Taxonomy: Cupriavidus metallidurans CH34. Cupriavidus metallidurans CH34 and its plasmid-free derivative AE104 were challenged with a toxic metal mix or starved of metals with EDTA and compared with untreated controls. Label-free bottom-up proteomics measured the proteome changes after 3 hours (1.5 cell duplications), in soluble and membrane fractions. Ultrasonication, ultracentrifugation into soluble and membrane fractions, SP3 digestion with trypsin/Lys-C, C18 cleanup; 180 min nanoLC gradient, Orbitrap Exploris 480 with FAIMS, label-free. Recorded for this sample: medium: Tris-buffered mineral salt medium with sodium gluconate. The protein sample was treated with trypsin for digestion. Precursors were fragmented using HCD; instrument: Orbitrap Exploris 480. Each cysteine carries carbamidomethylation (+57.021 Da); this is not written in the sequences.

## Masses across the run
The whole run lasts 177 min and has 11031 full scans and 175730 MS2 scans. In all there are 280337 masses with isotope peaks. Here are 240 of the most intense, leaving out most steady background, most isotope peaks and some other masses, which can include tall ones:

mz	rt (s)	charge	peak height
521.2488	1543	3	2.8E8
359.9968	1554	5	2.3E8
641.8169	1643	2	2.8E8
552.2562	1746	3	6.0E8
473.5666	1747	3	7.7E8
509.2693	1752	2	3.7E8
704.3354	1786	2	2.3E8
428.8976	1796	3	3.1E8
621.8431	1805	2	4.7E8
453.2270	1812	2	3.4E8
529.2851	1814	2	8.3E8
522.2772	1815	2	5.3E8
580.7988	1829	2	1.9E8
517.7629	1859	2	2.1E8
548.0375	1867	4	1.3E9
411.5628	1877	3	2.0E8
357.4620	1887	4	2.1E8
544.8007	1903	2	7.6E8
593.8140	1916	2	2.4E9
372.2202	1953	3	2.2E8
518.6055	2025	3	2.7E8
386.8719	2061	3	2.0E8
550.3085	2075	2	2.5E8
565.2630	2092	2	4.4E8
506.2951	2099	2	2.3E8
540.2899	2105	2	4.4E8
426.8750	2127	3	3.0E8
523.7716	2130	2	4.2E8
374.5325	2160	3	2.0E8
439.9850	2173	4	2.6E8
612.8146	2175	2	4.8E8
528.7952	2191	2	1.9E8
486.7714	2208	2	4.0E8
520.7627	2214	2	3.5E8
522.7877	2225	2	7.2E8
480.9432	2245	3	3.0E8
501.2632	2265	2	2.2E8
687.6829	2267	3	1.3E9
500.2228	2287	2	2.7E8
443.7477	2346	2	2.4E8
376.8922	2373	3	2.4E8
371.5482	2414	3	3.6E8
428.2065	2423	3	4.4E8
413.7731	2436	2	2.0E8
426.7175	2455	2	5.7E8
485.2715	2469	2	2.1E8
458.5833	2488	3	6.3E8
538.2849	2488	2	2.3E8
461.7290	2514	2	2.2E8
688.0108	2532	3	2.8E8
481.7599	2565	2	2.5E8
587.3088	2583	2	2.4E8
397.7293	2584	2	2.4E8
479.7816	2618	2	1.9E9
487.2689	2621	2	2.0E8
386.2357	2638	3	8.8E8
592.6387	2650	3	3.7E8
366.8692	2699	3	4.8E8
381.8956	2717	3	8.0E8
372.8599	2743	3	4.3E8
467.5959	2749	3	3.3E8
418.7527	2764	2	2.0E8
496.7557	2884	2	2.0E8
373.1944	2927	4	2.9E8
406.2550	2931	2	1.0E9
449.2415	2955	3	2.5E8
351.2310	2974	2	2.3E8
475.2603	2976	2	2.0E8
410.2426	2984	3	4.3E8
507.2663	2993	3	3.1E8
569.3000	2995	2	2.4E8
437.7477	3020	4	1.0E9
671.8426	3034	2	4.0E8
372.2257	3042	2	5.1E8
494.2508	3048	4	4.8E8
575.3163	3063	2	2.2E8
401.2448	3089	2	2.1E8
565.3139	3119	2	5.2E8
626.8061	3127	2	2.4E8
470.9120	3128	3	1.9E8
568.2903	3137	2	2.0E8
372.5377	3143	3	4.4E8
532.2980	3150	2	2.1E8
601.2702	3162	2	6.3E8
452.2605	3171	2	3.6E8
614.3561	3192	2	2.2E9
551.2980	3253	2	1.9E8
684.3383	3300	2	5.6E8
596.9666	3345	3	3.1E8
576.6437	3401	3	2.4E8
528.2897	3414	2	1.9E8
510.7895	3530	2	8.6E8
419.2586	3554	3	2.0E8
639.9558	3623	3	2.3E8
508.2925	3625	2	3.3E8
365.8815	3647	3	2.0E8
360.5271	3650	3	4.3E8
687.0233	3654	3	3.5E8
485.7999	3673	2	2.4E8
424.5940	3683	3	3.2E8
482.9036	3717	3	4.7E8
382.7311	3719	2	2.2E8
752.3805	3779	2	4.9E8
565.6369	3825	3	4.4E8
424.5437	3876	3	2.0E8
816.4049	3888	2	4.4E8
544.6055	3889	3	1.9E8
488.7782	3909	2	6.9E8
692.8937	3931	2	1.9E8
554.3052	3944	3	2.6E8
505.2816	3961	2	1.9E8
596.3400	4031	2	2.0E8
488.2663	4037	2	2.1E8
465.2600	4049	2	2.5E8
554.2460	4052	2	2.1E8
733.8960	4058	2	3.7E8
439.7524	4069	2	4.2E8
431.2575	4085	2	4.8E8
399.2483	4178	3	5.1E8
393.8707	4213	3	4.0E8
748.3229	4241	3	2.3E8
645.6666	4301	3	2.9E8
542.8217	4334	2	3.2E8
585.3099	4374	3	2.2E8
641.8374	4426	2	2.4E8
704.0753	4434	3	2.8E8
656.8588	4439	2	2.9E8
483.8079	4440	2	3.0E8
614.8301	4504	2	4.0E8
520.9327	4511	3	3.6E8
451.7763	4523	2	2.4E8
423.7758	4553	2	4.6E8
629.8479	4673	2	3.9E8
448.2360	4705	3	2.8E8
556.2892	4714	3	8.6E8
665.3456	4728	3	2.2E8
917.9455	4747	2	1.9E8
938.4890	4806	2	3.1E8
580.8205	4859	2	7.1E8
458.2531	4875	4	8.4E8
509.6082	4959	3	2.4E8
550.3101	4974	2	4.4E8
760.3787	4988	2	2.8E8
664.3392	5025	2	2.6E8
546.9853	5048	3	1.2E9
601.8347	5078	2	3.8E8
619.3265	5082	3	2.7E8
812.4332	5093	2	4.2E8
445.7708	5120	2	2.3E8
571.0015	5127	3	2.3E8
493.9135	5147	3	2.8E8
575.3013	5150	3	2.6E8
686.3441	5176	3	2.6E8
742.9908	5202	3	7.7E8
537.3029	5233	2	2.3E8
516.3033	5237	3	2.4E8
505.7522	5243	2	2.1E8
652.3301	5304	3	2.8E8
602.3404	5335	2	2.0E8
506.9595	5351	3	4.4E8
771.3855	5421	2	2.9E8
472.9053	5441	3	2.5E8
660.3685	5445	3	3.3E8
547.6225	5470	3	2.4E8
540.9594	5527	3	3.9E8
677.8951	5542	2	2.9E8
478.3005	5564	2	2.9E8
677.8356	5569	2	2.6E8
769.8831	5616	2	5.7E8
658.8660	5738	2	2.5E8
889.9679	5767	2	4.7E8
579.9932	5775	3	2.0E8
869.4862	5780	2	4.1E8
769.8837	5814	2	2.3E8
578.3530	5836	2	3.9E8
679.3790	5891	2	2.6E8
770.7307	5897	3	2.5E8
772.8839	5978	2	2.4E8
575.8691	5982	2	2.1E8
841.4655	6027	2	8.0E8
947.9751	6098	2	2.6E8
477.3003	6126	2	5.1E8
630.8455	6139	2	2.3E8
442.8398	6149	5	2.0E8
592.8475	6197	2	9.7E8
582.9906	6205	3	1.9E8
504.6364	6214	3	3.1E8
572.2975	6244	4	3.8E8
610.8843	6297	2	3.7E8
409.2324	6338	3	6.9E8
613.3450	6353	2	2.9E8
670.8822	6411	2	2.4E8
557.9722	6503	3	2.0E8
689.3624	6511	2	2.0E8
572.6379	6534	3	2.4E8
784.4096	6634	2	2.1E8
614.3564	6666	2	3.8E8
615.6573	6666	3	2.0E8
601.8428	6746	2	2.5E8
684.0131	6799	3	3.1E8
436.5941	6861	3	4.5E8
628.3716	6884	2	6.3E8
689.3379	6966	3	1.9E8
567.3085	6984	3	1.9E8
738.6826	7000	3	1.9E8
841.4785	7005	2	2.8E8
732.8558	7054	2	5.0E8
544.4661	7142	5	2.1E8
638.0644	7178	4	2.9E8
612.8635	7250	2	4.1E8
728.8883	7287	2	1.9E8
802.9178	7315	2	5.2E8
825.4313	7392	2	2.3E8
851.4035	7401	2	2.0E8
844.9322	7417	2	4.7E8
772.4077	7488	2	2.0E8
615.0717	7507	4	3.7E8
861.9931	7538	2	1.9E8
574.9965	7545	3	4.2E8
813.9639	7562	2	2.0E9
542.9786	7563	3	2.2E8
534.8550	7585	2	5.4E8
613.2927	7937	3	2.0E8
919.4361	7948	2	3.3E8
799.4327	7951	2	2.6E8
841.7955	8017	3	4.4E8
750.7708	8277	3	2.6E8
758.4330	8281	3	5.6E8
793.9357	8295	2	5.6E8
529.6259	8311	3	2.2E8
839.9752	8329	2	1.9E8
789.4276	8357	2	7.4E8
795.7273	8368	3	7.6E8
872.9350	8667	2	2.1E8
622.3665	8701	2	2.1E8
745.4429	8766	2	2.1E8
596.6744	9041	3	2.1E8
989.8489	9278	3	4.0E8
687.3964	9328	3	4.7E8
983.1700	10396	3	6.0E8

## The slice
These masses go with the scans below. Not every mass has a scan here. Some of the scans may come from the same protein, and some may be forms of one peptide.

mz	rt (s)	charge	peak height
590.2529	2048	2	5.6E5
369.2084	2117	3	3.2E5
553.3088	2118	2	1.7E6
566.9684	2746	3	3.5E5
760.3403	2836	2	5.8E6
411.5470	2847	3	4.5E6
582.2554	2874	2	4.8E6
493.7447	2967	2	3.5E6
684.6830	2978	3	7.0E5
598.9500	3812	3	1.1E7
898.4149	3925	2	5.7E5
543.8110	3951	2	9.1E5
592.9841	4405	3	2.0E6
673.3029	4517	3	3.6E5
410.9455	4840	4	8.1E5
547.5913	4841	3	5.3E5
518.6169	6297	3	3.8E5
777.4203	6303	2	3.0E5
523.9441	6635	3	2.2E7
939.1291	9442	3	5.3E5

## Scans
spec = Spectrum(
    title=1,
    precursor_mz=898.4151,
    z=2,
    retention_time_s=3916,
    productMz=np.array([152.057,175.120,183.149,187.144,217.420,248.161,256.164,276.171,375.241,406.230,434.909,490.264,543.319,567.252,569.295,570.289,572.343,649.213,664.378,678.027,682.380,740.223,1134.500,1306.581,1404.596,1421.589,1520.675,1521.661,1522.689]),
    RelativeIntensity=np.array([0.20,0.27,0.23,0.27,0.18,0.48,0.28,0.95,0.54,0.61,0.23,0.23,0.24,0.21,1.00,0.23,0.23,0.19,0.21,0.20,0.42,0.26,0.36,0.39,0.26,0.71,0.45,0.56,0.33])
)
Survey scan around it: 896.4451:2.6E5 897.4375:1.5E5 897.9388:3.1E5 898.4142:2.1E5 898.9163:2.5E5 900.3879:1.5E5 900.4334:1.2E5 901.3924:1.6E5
Candidates:
1. FKVDGN[Deamidated]CYEIYGTTK: 98%
Source protein: PepSY domain-containing protein (Rmet_5578, Q1LBN9)
Fragment matches: {"569.295": "y5", "276.171": "b2", "1421.589": "y12", "406.230": "y4", "375.241": "b3", "248.161": "y2", "1520.675": "y13", "682.380": "y6", "1306.581": "y11", "1134.500": "y9", "490.264": "b4", "664.378": "y6-H2O"}

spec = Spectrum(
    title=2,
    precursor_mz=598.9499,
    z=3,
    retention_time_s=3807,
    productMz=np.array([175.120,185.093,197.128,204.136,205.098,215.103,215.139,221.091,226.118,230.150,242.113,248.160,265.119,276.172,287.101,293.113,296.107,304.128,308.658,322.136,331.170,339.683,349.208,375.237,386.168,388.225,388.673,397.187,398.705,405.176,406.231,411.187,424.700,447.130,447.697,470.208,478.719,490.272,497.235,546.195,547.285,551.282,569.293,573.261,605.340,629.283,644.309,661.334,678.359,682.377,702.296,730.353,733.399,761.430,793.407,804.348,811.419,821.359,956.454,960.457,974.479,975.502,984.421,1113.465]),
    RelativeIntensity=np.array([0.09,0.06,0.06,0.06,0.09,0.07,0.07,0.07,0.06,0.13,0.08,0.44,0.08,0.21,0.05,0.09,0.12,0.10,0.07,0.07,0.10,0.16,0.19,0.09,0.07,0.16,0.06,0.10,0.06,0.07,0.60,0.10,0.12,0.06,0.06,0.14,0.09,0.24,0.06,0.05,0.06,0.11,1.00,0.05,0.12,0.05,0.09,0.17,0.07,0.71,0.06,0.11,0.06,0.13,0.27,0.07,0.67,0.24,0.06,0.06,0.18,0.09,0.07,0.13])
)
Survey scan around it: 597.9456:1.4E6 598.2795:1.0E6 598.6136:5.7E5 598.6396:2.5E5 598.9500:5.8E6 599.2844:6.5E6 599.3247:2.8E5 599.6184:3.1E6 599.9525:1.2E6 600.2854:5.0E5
Relative to scan 1, this peptide measures about 0.99 Da lighter. Shared peaks include scan 1's b2, b3, b4, y2, y4, y5 and y6.
Candidates:
1. FKVDGNCYEIYGTTK: 99%
Source protein: PepSY domain-containing protein (Rmet_5578, Q1LBN9)
Fragment matches: {"569.293": "y5", "682.377": "y6", "811.419": "y7", "406.231": "y4", "248.160": "y2", "793.407": "y7-H2O", "821.359": "b7", "490.272": "b4", "276.172": "b2", "349.208": "y3", "974.479": "y8", "661.334": "b6", "388.225": "y4-H2O", "1113.465": "b9", "230.150": "y2-H2O", "551.282": "y5-H2O", "411.187": "b7++", "331.170": "b6++", "644.309": "b6-NH3", "375.237": "b3", "293.113": "internal-YE", "265.119": "internal-YE-CO", "386.168": "internal-VDGN", "804.348": "b7-NH3", "215.103": "internal-VD", "984.421": "b8", "221.091": "internal-YG", "547.285": "b5", "702.296": "y12-NH3++", "447.130": "internal-DGNC", "956.454": "y8-H2O", "287.101": "internal-DGN"}

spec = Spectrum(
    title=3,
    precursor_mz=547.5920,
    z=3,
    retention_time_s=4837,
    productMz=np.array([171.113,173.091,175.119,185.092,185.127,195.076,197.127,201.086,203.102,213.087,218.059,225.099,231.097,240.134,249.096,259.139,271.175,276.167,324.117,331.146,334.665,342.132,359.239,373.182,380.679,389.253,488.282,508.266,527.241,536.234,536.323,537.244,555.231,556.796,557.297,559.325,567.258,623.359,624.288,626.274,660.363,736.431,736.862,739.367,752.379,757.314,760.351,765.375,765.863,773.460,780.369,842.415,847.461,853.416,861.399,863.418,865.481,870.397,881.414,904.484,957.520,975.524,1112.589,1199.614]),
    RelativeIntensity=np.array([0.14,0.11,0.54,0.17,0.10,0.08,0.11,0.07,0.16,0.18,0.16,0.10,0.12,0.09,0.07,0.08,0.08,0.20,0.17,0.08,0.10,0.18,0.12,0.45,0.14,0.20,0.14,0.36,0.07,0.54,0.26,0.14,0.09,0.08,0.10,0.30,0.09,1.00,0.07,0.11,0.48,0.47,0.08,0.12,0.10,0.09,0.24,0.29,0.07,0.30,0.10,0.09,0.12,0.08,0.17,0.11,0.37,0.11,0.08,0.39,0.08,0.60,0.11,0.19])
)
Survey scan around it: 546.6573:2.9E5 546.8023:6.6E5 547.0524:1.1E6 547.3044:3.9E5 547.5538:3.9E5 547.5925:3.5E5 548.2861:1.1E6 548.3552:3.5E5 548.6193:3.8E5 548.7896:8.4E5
Candidates:
1. RTDYPFTHDWFR: 90%
Source protein: Fumarylacetoacetate (FAA) hydrolase (Rmet_5199, Q1LCR8)
Fragment matches: {"175.119": "y1", "373.182": "b3", "508.266": "y3", "760.351": "y5", "861.399": "y6", "380.679": "y5++", "780.369": "b6", "567.258": "b9++", "881.414": "b7", "853.416": "a7"}
Probable co-eluting peptide: LGCLSHAMLTAEAIR/3 at m/z 548.29, with b2 171.113, b3 331.146, y3 359.239, y4 488.282, y6 660.363, b8 870.397, y9 975.524, y10 1112.589, y11 1199.614

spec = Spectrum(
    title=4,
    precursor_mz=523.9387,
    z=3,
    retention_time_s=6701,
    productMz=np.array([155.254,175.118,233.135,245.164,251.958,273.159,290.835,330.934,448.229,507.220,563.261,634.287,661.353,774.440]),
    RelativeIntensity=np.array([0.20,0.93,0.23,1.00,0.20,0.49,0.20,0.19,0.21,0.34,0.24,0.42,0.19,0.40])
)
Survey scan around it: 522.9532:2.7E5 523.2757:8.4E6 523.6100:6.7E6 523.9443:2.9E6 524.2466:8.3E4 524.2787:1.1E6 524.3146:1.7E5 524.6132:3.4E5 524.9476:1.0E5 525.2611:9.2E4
Candidates:
1. LPQDLNAALADWSR: 90%
Source protein: Fumarylacetoacetate (FAA) hydrolase (Rmet_5199, Q1LCR8)
Fragment matches: {"175.118": "y1", "634.287": "y5", "563.261": "y4", "448.229": "y3"}

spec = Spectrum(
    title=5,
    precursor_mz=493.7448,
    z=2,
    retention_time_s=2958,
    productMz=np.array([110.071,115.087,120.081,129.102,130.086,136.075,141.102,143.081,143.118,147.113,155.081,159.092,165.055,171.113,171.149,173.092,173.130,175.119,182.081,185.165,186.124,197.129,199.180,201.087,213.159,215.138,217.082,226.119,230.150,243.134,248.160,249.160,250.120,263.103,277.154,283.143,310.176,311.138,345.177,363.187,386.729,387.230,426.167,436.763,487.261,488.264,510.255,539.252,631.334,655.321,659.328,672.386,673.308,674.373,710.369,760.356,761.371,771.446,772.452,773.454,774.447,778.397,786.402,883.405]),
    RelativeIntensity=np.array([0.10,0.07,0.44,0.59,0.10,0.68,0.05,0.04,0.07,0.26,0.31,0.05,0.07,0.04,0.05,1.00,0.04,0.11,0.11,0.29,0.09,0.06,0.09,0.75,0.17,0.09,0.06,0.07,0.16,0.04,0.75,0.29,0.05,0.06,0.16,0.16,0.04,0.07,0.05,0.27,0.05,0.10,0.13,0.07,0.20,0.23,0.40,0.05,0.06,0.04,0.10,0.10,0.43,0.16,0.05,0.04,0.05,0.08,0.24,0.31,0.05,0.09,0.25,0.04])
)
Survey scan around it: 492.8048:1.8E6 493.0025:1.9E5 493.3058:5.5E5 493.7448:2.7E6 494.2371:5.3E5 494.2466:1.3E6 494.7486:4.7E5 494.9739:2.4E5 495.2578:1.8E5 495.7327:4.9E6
Candidates:
1. AEIYFDTK: 99%
Source protein: PepSY domain-containing protein (Rmet_5578, Q1LBN9)
Fragment matches: {"173.092": "a2", "201.087": "b2", "248.160": "y2", "136.075": "imm(Y)", "129.102": "y1-H2O", "120.081": "imm(F)", "510.255": "y4", "249.160": "internal-IY-CO", "363.187": "y3", "147.113": "y1", "786.402": "y6", "277.154": "internal-IY", "230.150": "y2-H2O", "283.143": "internal-YF-CO", "426.167": "internal-YFD", "130.086": "y1-NH3", "215.138": "internal-EI-CO", "311.138": "internal-YF", "217.082": "internal-DT", "263.103": "internal-FD", "345.177": "y3-H2O", "539.252": "internal-IYFD", "243.134": "internal-EI"}

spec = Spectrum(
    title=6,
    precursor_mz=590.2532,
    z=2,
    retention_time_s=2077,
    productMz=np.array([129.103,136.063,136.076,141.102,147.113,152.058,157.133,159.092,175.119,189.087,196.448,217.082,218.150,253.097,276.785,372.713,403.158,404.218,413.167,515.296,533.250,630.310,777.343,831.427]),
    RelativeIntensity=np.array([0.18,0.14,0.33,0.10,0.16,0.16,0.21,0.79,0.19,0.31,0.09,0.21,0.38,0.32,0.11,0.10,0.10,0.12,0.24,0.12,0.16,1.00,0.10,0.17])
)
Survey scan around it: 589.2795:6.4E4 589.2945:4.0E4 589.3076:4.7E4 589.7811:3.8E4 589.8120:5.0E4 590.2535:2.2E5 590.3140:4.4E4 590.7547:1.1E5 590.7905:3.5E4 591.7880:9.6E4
Candidates:
1. SEWM[Oxidation]PEADAK: 99%
Source protein: PepSY domain-containing protein (Rmet_5578, Q1LBN9)
Fragment matches: {"630.310": "y6", "159.092": "imm(W)", "218.150": "y2", "189.087": "a2", "413.167": "internal-PEAD", "217.082": "b2", "129.103": "y1-H2O", "533.250": "y5", "147.113": "y1", "404.218": "y4", "777.343": "y7", "403.158": "b3"}

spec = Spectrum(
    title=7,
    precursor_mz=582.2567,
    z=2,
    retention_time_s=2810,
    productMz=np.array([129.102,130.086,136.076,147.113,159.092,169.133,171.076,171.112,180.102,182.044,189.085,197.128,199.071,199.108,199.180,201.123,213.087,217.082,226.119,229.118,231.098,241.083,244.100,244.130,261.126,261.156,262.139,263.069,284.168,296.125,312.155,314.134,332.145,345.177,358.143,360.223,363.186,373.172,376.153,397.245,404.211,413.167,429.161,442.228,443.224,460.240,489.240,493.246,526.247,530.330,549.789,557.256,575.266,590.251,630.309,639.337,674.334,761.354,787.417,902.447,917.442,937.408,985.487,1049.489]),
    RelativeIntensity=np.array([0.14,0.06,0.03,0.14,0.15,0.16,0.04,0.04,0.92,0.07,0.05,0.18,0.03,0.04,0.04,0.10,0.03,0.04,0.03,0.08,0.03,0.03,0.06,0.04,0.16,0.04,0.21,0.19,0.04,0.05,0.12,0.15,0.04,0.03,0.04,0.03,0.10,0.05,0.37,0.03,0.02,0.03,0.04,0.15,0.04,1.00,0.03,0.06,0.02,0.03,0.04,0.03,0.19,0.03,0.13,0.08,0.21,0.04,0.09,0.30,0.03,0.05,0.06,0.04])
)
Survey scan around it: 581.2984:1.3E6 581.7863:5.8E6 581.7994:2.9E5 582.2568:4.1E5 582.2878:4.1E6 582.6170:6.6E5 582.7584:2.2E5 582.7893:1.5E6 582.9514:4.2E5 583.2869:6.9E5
Against scan 6, this peptide measures about 15.99 Da lighter. The peaks in common include scan 6's b2, y1, y4 and y6. Shifted by that mass: scan 6's y7 to 761.354.
Candidates:
1. SEWMPEADAK: 85%
Source protein: PepSY domain-containing protein (Rmet_5578, Q1LBN9)
Fragment matches: {"159.092": "imm(W)", "147.113": "y1", "129.102": "y1-H2O", "630.309": "y6", "201.123": "y2-NH3", "130.086": "y1-NH3", "189.085": "a2", "217.082": "b2", "761.354": "y7", "199.071": "b2-H2O", "404.211": "y4"}
Probable co-eluting peptide: LM[Oxidation]DIVDPTDK/2 at m/z 581.79, with b2 261.126, y2 262.139, y3 363.186, b3 376.153, y4 460.240, b4 489.240, y5 575.266, y6 674.334, y7 787.417, y8 902.447

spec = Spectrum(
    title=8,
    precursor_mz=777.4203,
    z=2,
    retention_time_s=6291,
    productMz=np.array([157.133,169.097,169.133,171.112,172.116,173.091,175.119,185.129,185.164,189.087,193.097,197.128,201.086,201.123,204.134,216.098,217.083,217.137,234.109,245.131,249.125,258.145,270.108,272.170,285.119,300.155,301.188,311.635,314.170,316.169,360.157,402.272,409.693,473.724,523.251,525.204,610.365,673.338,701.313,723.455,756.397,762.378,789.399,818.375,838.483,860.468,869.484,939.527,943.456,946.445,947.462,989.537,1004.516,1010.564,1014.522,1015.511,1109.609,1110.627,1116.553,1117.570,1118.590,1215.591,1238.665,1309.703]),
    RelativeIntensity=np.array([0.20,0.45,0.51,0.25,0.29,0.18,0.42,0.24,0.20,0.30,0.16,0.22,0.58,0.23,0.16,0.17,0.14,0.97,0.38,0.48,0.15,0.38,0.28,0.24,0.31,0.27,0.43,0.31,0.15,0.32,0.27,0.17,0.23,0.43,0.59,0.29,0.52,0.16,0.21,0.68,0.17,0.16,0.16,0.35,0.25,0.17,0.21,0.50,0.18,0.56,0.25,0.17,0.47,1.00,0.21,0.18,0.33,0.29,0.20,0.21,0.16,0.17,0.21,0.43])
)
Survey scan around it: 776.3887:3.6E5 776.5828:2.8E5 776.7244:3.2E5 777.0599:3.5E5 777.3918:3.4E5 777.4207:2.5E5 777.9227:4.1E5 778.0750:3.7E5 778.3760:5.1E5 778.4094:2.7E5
Candidates:
1. MIAEVATDLPQLPR: 99%
Source protein: Transcriptional regulator, LysR-family (Rmet_0894, Q1LPZ6)
Fragment matches: {"1010.564": "y9", "217.137": "a2", "723.455": "y6", "610.365": "y5", "939.527": "y8", "245.131": "b2", "1309.703": "y12", "175.119": "y1", "316.169": "b3", "300.155": "internal-AEV", "838.483": "y7", "272.170": "y2", "1238.665": "y11", "314.170": "internal-IAE"}
Probable co-eluting peptide: HSGNEPPVQVAVIGSGGAAMAAALK/3 at m/z 778.07, with y4 402.272, b5 525.204, b8 818.375, y10 860.468, y12 1004.516

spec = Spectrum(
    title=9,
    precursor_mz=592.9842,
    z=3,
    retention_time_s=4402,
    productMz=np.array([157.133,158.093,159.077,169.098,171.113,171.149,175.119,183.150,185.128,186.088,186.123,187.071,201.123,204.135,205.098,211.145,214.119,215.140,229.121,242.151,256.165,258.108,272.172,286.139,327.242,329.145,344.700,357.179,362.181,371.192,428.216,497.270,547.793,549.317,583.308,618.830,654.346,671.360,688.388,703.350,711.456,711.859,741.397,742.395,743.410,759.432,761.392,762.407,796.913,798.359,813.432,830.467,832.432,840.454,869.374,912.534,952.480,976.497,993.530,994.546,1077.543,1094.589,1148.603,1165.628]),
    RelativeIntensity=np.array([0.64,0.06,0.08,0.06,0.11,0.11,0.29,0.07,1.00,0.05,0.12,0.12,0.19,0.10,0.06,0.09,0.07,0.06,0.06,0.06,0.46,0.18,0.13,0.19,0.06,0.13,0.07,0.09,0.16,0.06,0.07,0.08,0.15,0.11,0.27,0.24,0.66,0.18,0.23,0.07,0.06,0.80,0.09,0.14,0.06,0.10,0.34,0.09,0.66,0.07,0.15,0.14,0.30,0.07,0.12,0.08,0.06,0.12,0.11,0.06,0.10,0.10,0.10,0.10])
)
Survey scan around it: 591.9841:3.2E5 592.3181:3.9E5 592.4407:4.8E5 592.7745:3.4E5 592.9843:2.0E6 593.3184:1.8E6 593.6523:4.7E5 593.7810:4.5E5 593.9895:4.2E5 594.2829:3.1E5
Candidates:
1. LAAVDAAATYAAPYRPR: 99%
Source protein: Fumarylacetoacetate (FAA) hydrolase (Rmet_5199, Q1LCR8)
Fragment matches: {"185.128": "b2", "711.859": "y13++", "796.913": "y15++", "654.346": "y12++", "157.133": "a2", "256.165": "b3", "761.392": "y14++", "832.432": "y16++", "175.119": "y1", "583.308": "y10++", "618.830": "y11++", "688.388": "y5", "286.139": "internal-AVD", "671.360": "y5-NH3", "258.108": "internal-DAA", "547.793": "y9++", "813.432": "y7-NH3", "742.395": "y6-NH3", "830.467": "y7", "272.172": "y2", "329.145": "internal-DAAA", "187.071": "internal-DA", "976.497": "y8-NH3", "171.113": "internal-AV", "993.530": "y8", "1077.543": "y9-NH3", "1094.589": "y9", "1148.603": "y10-NH3", "759.432": "y6", "1165.628": "y10", "357.179": "internal-AAVD", "159.077": "internal-DA-CO", "497.270": "y8++", "703.350": "y13-NH3++", "344.700": "y5++", "214.119": "internal-AAA", "158.093": "y1-NH3", "169.098": "internal-AP", "242.151": "internal-AAV"}

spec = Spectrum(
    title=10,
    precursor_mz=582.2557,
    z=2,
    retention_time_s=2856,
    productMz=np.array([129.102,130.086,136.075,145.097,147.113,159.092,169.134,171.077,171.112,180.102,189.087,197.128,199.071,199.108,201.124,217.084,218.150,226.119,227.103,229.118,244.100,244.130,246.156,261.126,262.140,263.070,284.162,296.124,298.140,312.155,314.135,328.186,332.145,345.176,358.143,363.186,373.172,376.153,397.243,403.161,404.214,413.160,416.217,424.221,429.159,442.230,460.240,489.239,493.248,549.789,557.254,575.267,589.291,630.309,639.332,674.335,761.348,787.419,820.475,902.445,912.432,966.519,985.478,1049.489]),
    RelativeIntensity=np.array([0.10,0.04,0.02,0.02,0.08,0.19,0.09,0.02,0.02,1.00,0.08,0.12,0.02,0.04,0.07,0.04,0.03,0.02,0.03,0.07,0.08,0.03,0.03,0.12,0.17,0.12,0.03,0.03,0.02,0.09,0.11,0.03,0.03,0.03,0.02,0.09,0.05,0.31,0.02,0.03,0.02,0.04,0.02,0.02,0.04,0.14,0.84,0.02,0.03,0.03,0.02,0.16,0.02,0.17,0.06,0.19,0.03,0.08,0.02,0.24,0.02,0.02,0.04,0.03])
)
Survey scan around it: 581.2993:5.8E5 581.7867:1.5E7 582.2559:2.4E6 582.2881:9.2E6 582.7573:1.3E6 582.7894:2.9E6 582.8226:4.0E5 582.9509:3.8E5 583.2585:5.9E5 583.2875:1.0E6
The same precursor as scan 7. The peaks in common include that scan's b2, y1, y4, y6 and y7.
Candidates:
1. SEWMPEADAK: 90%
Source protein: PepSY domain-containing protein (Rmet_5578, Q1LBN9)
Fragment matches: {"159.092": "imm(W)", "630.309": "y6", "129.102": "y1-H2O", "147.113": "y1", "189.087": "a2", "201.124": "y2-NH3", "130.086": "y1-NH3", "217.084": "b2", "761.348": "y7", "218.150": "y2", "403.161": "b3", "404.214": "y4", "199.071": "b2-H2O"}
Probable co-eluting peptide: LM[Oxidation]DIVDPTDK/2 at m/z 581.79, with b2 261.126, y2 262.140, y3 363.186, b3 376.153, y4 460.240, b4 489.239, y5 575.267, y6 674.335, y7 787.419, y8 902.445

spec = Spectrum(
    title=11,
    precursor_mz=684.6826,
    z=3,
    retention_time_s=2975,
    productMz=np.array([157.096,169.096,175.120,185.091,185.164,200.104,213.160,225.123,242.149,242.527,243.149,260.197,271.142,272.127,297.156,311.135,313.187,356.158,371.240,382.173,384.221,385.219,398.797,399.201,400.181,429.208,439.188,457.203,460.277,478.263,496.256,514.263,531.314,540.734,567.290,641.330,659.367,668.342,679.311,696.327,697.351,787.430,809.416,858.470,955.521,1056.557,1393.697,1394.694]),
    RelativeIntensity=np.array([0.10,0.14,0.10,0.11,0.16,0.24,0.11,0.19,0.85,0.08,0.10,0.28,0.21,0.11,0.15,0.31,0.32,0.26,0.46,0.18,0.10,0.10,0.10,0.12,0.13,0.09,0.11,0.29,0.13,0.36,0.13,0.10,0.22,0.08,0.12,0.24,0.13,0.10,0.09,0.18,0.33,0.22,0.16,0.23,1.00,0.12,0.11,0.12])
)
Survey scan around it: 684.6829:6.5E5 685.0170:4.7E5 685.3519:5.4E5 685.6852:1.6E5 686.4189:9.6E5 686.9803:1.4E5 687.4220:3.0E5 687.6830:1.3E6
Candidates:
1. LQAAGAEPSGNTPAQQAAEIK: 75%
Fragment matches: {"955.521": "y9", "242.149": "b2", "478.263": "y9++", "697.351": "y14-H2O++", "313.187": "b3", "457.203": "internal-PSGNT", "260.197": "y2", "356.158": "internal-PSGN", "200.104": "internal-QA", "641.330": "b7", "858.470": "y8", "531.314": "y5", "787.430": "y7", "271.142": "internal-QAA", "225.123": "b2-NH3", "297.156": "internal-PAQ", "169.096": "internal-PA", "460.277": "y4", "400.181": "internal-QAAE", "659.367": "y6", "399.201": "internal-AQQA", "1394.694": "y14-NH3", "567.290": "internal-PAQQAA", "1056.557": "y10", "185.091": "internal-PS", "157.096": "internal-PS-CO", "384.221": "b4", "385.219": "y7-H2O++"}

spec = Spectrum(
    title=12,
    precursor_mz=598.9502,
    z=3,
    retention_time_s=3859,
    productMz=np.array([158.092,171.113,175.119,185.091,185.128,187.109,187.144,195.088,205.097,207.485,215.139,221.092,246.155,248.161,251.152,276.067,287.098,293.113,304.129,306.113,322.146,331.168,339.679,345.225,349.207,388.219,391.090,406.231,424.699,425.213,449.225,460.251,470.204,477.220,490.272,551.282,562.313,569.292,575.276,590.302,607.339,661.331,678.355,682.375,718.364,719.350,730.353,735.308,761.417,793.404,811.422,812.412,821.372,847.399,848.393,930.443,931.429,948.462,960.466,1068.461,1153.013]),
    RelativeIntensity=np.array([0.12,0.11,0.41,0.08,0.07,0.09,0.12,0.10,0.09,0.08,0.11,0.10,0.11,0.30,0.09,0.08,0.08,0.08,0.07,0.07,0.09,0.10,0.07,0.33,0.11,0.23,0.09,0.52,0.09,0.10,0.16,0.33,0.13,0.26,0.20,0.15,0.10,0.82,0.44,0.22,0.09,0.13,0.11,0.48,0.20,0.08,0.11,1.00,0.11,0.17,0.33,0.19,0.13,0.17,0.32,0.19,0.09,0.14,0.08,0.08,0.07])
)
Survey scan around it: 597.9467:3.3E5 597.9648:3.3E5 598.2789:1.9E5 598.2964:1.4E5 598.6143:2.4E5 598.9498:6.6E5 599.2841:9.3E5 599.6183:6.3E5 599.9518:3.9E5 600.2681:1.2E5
Same precursor as scan 2. Recurring here: that scan's b6++, b7, y2, y3, y4, y5, y6 and y7.
Candidates:
1. FKVDGNCYEIYGTTK: 99%
Source protein: PepSY domain-containing protein (Rmet_5578, Q1LBN9)
Fragment matches: {"569.292": "y5", "406.231": "y4", "682.375": "y6", "811.422": "y7", "248.161": "y2", "388.219": "y4-H2O", "490.272": "b4", "793.404": "y7-H2O", "551.282": "y5-H2O", "661.331": "b6", "821.372": "b7", "349.207": "y3", "331.168": "b6++", "287.098": "internal-DGN"}

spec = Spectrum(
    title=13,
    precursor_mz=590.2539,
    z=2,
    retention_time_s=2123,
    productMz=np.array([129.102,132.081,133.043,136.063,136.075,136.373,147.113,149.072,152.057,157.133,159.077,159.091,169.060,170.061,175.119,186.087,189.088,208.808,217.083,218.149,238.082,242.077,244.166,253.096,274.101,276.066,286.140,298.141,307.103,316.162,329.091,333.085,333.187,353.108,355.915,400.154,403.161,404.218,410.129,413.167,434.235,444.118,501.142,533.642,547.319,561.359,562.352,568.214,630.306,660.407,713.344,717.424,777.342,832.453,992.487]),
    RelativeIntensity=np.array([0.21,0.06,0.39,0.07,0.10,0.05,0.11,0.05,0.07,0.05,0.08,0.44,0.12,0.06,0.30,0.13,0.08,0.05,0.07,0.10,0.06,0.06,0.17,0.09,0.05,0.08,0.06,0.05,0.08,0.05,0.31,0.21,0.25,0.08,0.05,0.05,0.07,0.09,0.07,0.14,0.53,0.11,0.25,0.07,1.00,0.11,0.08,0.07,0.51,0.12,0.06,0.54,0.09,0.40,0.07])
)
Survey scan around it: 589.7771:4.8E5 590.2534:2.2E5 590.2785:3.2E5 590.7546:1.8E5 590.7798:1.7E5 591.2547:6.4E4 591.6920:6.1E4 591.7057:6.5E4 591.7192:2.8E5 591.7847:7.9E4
The same precursor as scan 6. Recurring here: that scan's b2, b3, y1, y2, y4, y6 and y7.
Candidates:
1. SEWM[Oxidation]PEADAK: 99%
Source protein: PepSY domain-containing protein (Rmet_5578, Q1LBN9)
Fragment matches: {"630.306": "y6", "159.091": "imm(W)", "129.102": "y1-H2O", "147.113": "y1", "218.149": "y2", "777.342": "y7", "404.218": "y4", "189.088": "a2", "403.161": "b3", "217.083": "b2", "713.344": "y7-CH4SO"}
Probable co-eluting peptide: EGCDGIITSAR/2 at m/z 589.78, with y1 175.119, y3 333.187, y4 434.235, y5 547.319, y6 660.407, y7 717.424, y8 832.453, y9 992.487

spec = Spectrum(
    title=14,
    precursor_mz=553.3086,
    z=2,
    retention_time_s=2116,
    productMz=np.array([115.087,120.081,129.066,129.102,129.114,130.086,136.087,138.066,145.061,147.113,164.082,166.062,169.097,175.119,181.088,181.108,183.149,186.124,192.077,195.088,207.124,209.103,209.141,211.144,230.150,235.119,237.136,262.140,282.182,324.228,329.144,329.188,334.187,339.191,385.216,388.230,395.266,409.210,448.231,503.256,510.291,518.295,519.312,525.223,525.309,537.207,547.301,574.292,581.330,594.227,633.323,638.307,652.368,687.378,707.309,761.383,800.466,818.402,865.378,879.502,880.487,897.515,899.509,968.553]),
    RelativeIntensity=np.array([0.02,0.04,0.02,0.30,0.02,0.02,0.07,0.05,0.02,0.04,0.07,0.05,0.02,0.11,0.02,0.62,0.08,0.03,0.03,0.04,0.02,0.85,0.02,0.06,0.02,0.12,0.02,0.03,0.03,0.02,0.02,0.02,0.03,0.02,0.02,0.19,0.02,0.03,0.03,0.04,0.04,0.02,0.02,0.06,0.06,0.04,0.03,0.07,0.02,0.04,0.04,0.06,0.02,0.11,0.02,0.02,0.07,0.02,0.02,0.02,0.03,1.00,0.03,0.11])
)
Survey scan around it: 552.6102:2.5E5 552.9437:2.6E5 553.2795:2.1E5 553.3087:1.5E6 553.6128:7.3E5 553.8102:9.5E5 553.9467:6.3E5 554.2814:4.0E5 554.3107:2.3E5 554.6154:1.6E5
Candidates:
1. HAPLLADAAAR: 99%
Source protein: Fumarylacetoacetate (FAA) hydrolase (Rmet_5199, Q1LCR8)
Fragment matches: {"897.515": "y9", "209.103": "b2", "181.108": "a2", "388.230": "y4", "687.378": "y7", "968.553": "y10", "175.119": "y1", "183.149": "internal-PL-CO", "800.466": "y8", "574.292": "y6", "211.144": "internal-PL", "503.256": "y5", "510.291": "internal-PLLAD", "880.487": "y9-NH3", "282.182": "internal-APL", "581.330": "internal-PLLADA", "169.097": "internal-AP", "324.228": "internal-PLL", "879.502": "y9-H2O", "129.114": "imm(R)", "329.144": "internal-ADAA", "395.266": "internal-APLL"}
Probable co-eluting peptide: MGHAGALISGGADTAQAK/3 at m/z 552.61, with y1 147.113, y5 518.295, b6 525.223, y6 633.323, b7 638.307, y8 761.383, y9 818.402

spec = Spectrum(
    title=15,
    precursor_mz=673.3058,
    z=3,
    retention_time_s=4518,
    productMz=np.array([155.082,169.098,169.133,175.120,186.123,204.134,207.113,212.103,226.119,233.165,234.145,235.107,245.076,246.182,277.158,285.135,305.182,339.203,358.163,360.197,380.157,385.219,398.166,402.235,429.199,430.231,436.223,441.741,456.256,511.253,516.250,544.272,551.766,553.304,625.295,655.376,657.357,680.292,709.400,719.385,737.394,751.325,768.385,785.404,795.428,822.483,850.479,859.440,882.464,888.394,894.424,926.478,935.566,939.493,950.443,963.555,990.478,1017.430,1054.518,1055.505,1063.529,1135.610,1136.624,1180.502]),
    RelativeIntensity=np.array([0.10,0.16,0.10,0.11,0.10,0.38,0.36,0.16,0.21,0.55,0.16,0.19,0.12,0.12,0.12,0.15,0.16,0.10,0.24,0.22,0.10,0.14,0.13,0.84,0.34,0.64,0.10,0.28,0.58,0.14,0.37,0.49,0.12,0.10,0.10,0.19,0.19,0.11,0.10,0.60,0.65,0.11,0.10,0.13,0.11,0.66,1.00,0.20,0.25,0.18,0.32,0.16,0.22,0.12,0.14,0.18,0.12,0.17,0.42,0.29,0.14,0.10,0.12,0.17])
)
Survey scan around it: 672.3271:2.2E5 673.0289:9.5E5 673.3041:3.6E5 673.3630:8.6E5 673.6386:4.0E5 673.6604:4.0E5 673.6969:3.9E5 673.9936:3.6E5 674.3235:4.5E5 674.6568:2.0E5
Candidates:
1. IFGTASNFYEHADEMGTK: 85%
Source protein: Fumarylacetoacetate (FAA) hydrolase (Rmet_5199, Q1LCR8)
Fragment matches: {"233.165": "a2", "888.394": "y8", "1180.502": "y10", "1017.430": "y9", "305.182": "y3", "680.292": "y6", "751.325": "y7", "436.223": "y4"}

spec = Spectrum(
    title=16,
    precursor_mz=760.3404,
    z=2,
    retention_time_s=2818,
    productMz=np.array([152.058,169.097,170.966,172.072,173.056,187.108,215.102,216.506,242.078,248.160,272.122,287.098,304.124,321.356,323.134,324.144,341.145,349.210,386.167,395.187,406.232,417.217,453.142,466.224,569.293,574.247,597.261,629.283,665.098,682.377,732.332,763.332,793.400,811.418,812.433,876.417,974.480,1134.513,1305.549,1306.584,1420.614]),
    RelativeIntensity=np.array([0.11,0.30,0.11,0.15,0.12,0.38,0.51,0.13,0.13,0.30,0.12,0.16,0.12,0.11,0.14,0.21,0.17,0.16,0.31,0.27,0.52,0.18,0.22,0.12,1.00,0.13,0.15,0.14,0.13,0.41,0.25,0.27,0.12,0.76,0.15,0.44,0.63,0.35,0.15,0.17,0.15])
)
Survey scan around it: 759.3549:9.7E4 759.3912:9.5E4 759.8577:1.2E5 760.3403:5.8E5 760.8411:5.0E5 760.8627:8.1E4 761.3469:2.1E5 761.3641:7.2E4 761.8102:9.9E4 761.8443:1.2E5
Compared with scan 2, this peptide measures about 275.16 Da lighter. Recurring here: scan 2's y2, y3, y4, y5, y6, y7 and y8. Shifted by that mass: that scan's b5 to 272.122 (b3 here), b6 to 386.167 (b4 here).
Candidates:
1. VDGNCYEIYGTTK: 99%
Source protein: PepSY domain-containing protein (Rmet_5578, Q1LBN9)
Fragment matches: {"569.293": "y5", "811.418": "y7", "974.480": "y8", "406.232": "y4", "215.102": "b2", "682.377": "y6", "187.108": "a2", "1134.513": "y9", "386.167": "b4", "248.160": "y2", "453.142": "internal-CYE", "349.210": "y3", "287.098": "internal-DGN", "172.072": "internal-GN", "1420.614": "y12", "173.056": "internal-DG", "272.122": "b3", "793.400": "y7-H2O"}

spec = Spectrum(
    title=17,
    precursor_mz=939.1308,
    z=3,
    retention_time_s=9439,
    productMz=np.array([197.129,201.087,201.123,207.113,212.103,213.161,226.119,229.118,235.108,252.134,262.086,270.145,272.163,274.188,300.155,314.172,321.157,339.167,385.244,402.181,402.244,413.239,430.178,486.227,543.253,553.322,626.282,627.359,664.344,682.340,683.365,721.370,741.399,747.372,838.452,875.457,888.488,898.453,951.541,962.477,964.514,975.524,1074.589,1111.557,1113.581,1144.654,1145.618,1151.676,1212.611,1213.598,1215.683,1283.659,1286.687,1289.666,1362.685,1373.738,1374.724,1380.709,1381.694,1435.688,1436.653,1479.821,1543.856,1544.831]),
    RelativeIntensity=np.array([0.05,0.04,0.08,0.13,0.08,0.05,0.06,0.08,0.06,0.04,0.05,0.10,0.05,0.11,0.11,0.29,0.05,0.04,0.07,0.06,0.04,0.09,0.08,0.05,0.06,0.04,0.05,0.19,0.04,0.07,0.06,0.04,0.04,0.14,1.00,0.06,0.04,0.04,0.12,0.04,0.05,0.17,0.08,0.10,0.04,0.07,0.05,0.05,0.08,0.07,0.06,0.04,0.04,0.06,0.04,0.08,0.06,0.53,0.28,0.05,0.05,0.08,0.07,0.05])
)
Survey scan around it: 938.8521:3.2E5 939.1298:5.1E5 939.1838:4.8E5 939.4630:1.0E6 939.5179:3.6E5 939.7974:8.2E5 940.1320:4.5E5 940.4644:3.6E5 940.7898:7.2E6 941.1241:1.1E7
Candidates:
1. SFDTFGPMGPWLVPATCIPNPQNLR: 90%
Source protein: Fumarylacetoacetate (FAA) hydrolase (Rmet_5199, Q1LCR8)
Fragment matches: {"838.452": "y7", "1380.709": "y12", "627.359": "y5", "207.113": "a2", "951.541": "y8", "270.145": "internal-PAT", "1111.557": "y9", "212.103": "internal-PN", "430.178": "internal-PATC", "1212.611": "y10", "682.340": "y12-NH3++", "226.119": "internal-PQ", "235.108": "b2", "262.086": "internal-TC", "213.161": "internal-LV", "1435.688": "b13", "197.129": "internal-VP", "1362.685": "y12-H2O", "741.399": "y6", "252.134": "internal-PAT-H2O", "402.244": "y3", "664.344": "internal-PNPQNL", "1283.659": "y11"}
Probable co-eluting peptide: LAEVIEGADIFLGLSAAGVLKPEM[Oxidation]VQK/3 at m/z 938.85, with b3 314.172, b4 413.239, y6 747.372, b9 898.453, y11 1215.683, y15 1543.856

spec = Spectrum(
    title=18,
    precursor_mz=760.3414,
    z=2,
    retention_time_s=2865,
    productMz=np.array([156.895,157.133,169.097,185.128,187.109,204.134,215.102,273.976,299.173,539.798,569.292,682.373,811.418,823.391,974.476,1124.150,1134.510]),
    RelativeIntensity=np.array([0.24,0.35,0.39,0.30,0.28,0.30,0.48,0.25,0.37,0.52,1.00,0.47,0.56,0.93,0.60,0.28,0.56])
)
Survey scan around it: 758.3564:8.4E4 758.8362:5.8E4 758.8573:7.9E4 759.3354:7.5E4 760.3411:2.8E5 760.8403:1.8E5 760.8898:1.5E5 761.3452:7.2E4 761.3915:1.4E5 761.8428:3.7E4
The same precursor as scan 16. Shared peaks include scan 16's b2, y5, y6, y7, y8 and y9.
Candidates:
1. VDGNCYEIYGTTK: 99%
Source protein: PepSY domain-containing protein (Rmet_5578, Q1LBN9)
Fragment matches: {"569.292": "y5", "974.476": "y8", "1134.510": "y9", "811.418": "y7", "215.102": "b2", "682.373": "y6", "187.109": "a2"}

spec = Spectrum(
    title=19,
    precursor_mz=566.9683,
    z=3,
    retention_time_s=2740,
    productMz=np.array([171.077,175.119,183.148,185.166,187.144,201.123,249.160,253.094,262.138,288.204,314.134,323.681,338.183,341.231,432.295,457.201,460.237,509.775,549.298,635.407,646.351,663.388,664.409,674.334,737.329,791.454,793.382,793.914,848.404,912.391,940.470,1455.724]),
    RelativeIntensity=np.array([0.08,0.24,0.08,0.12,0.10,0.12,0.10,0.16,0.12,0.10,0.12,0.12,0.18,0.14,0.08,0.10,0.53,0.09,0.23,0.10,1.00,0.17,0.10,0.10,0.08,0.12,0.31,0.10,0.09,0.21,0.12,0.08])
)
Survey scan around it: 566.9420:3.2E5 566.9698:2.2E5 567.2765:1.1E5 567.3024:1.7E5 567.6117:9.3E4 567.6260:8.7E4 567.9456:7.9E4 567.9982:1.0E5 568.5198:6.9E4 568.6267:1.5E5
Candidates:
1. IARPPQQFDPATTTR: 90%
Source protein: Transcriptional regulator, LysR-family (Rmet_0894, Q1LPZ6)
Fragment matches: {"646.351": "y6", "175.119": "y1", "549.298": "y5", "663.388": "b6", "341.231": "b3", "323.681": "y6++", "791.454": "b7"}

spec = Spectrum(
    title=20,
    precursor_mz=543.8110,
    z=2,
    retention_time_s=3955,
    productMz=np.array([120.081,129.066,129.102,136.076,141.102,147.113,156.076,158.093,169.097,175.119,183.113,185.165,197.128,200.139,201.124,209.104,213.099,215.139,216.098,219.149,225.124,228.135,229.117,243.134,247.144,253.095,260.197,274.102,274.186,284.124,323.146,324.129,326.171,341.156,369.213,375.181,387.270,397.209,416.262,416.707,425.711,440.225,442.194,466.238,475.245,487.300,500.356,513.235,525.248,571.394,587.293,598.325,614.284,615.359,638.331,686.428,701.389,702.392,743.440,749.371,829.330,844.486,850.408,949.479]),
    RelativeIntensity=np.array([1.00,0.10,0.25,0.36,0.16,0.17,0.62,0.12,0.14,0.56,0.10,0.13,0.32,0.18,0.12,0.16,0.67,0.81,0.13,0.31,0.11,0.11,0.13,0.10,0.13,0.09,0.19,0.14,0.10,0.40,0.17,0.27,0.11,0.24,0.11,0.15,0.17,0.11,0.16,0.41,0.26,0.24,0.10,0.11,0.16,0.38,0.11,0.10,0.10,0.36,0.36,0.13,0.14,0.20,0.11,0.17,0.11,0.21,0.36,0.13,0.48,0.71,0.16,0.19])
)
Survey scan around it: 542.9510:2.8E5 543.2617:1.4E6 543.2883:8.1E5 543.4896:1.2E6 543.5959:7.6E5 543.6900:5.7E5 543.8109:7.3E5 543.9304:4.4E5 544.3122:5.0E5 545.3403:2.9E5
Candidates:
1. EITGDAILVR: 99%
Source protein: Transcriptional regulator, LysR-family (Rmet_0894, Q1LPZ6)
Fragment matches: {"215.139": "a2", "844.486": "y8", "175.119": "y1", "743.440": "y7", "571.394": "y5", "387.270": "y3", "686.428": "y6", "274.102": "internal-TGD", "158.093": "y1-NH3", "500.356": "y4", "225.124": "b2-H2O", "326.171": "b3-H2O", "243.134": "b2", "274.186": "y2"}

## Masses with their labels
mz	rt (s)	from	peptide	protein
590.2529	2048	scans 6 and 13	SEWM[Oxidation]PEADAK	PepSY domain-containing protein (Q1LBN9)
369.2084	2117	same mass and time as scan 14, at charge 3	HAPLLADAAAR	Fumarylacetoacetate (FAA) hydrolase (Q1LCR8)
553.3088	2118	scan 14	HAPLLADAAAR	Fumarylacetoacetate (FAA) hydrolase (Q1LCR8)
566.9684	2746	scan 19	IARPPQQFDPATTTR	Transcriptional regulator, LysR-family (Q1LPZ6)
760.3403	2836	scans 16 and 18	VDGNCYEIYGTTK	PepSY domain-containing protein (Q1LBN9)
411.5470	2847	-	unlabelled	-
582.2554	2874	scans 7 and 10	SEWMPEADAK	PepSY domain-containing protein (Q1LBN9)
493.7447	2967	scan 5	AEIYFDTK	PepSY domain-containing protein (Q1LBN9)
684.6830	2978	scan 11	LQAAGAEPSGNTPAQQAAEIK (uncertain)	-
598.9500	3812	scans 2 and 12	FKVDGNCYEIYGTTK	PepSY domain-containing protein (Q1LBN9)
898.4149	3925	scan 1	FKVDGN[Deamidated]CYEIYGTTK	PepSY domain-containing protein (Q1LBN9)
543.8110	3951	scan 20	EITGDAILVR	Transcriptional regulator, LysR-family (Q1LPZ6)
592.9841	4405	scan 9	LAAVDAAATYAAPYRPR	Fumarylacetoacetate (FAA) hydrolase (Q1LCR8)
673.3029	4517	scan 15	IFGTASNFYEHADEMGTK	Fumarylacetoacetate (FAA) hydrolase (Q1LCR8)
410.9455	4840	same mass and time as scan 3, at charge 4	RTDYPFTHDWFR	Fumarylacetoacetate (FAA) hydrolase (Q1LCR8)
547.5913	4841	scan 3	RTDYPFTHDWFR	Fumarylacetoacetate (FAA) hydrolase (Q1LCR8)
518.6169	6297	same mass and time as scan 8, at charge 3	MIAEVATDLPQLPR	Transcriptional regulator, LysR-family (Q1LPZ6)
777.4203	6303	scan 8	MIAEVATDLPQLPR	Transcriptional regulator, LysR-family (Q1LPZ6)
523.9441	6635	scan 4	LPQDLNAALADWSR	Fumarylacetoacetate (FAA) hydrolase (Q1LCR8)
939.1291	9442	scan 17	SFDTFGPMGPWLVPATCIPNPQNLR	Fumarylacetoacetate (FAA) hydrolase (Q1LCR8)

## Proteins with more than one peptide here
- Scans 1, 2, 5, 6, 7, 10, 12, 13, 16 and 18: 4 peptides of PepSY domain-containing protein (Rmet_5578, Q1LBN9). These scans cover residues 29-38, 51-65 and 70-77 of its 88 residues.
- Scans 3, 4, 9, 14, 15 and 17: 6 peptides of Fumarylacetoacetate (FAA) hydrolase (Rmet_5199, Q1LCR8). These scans cover residues 43-67, 77-93, 95-112, 190-201 and 204-228 of its 312 residues.
- Scans 8, 19 and 20: 3 peptides of Transcriptional regulator, LysR-family (Rmet_0894, Q1LPZ6). These scans cover residues 47-56, 84-98 and 296-309 of its 316 residues.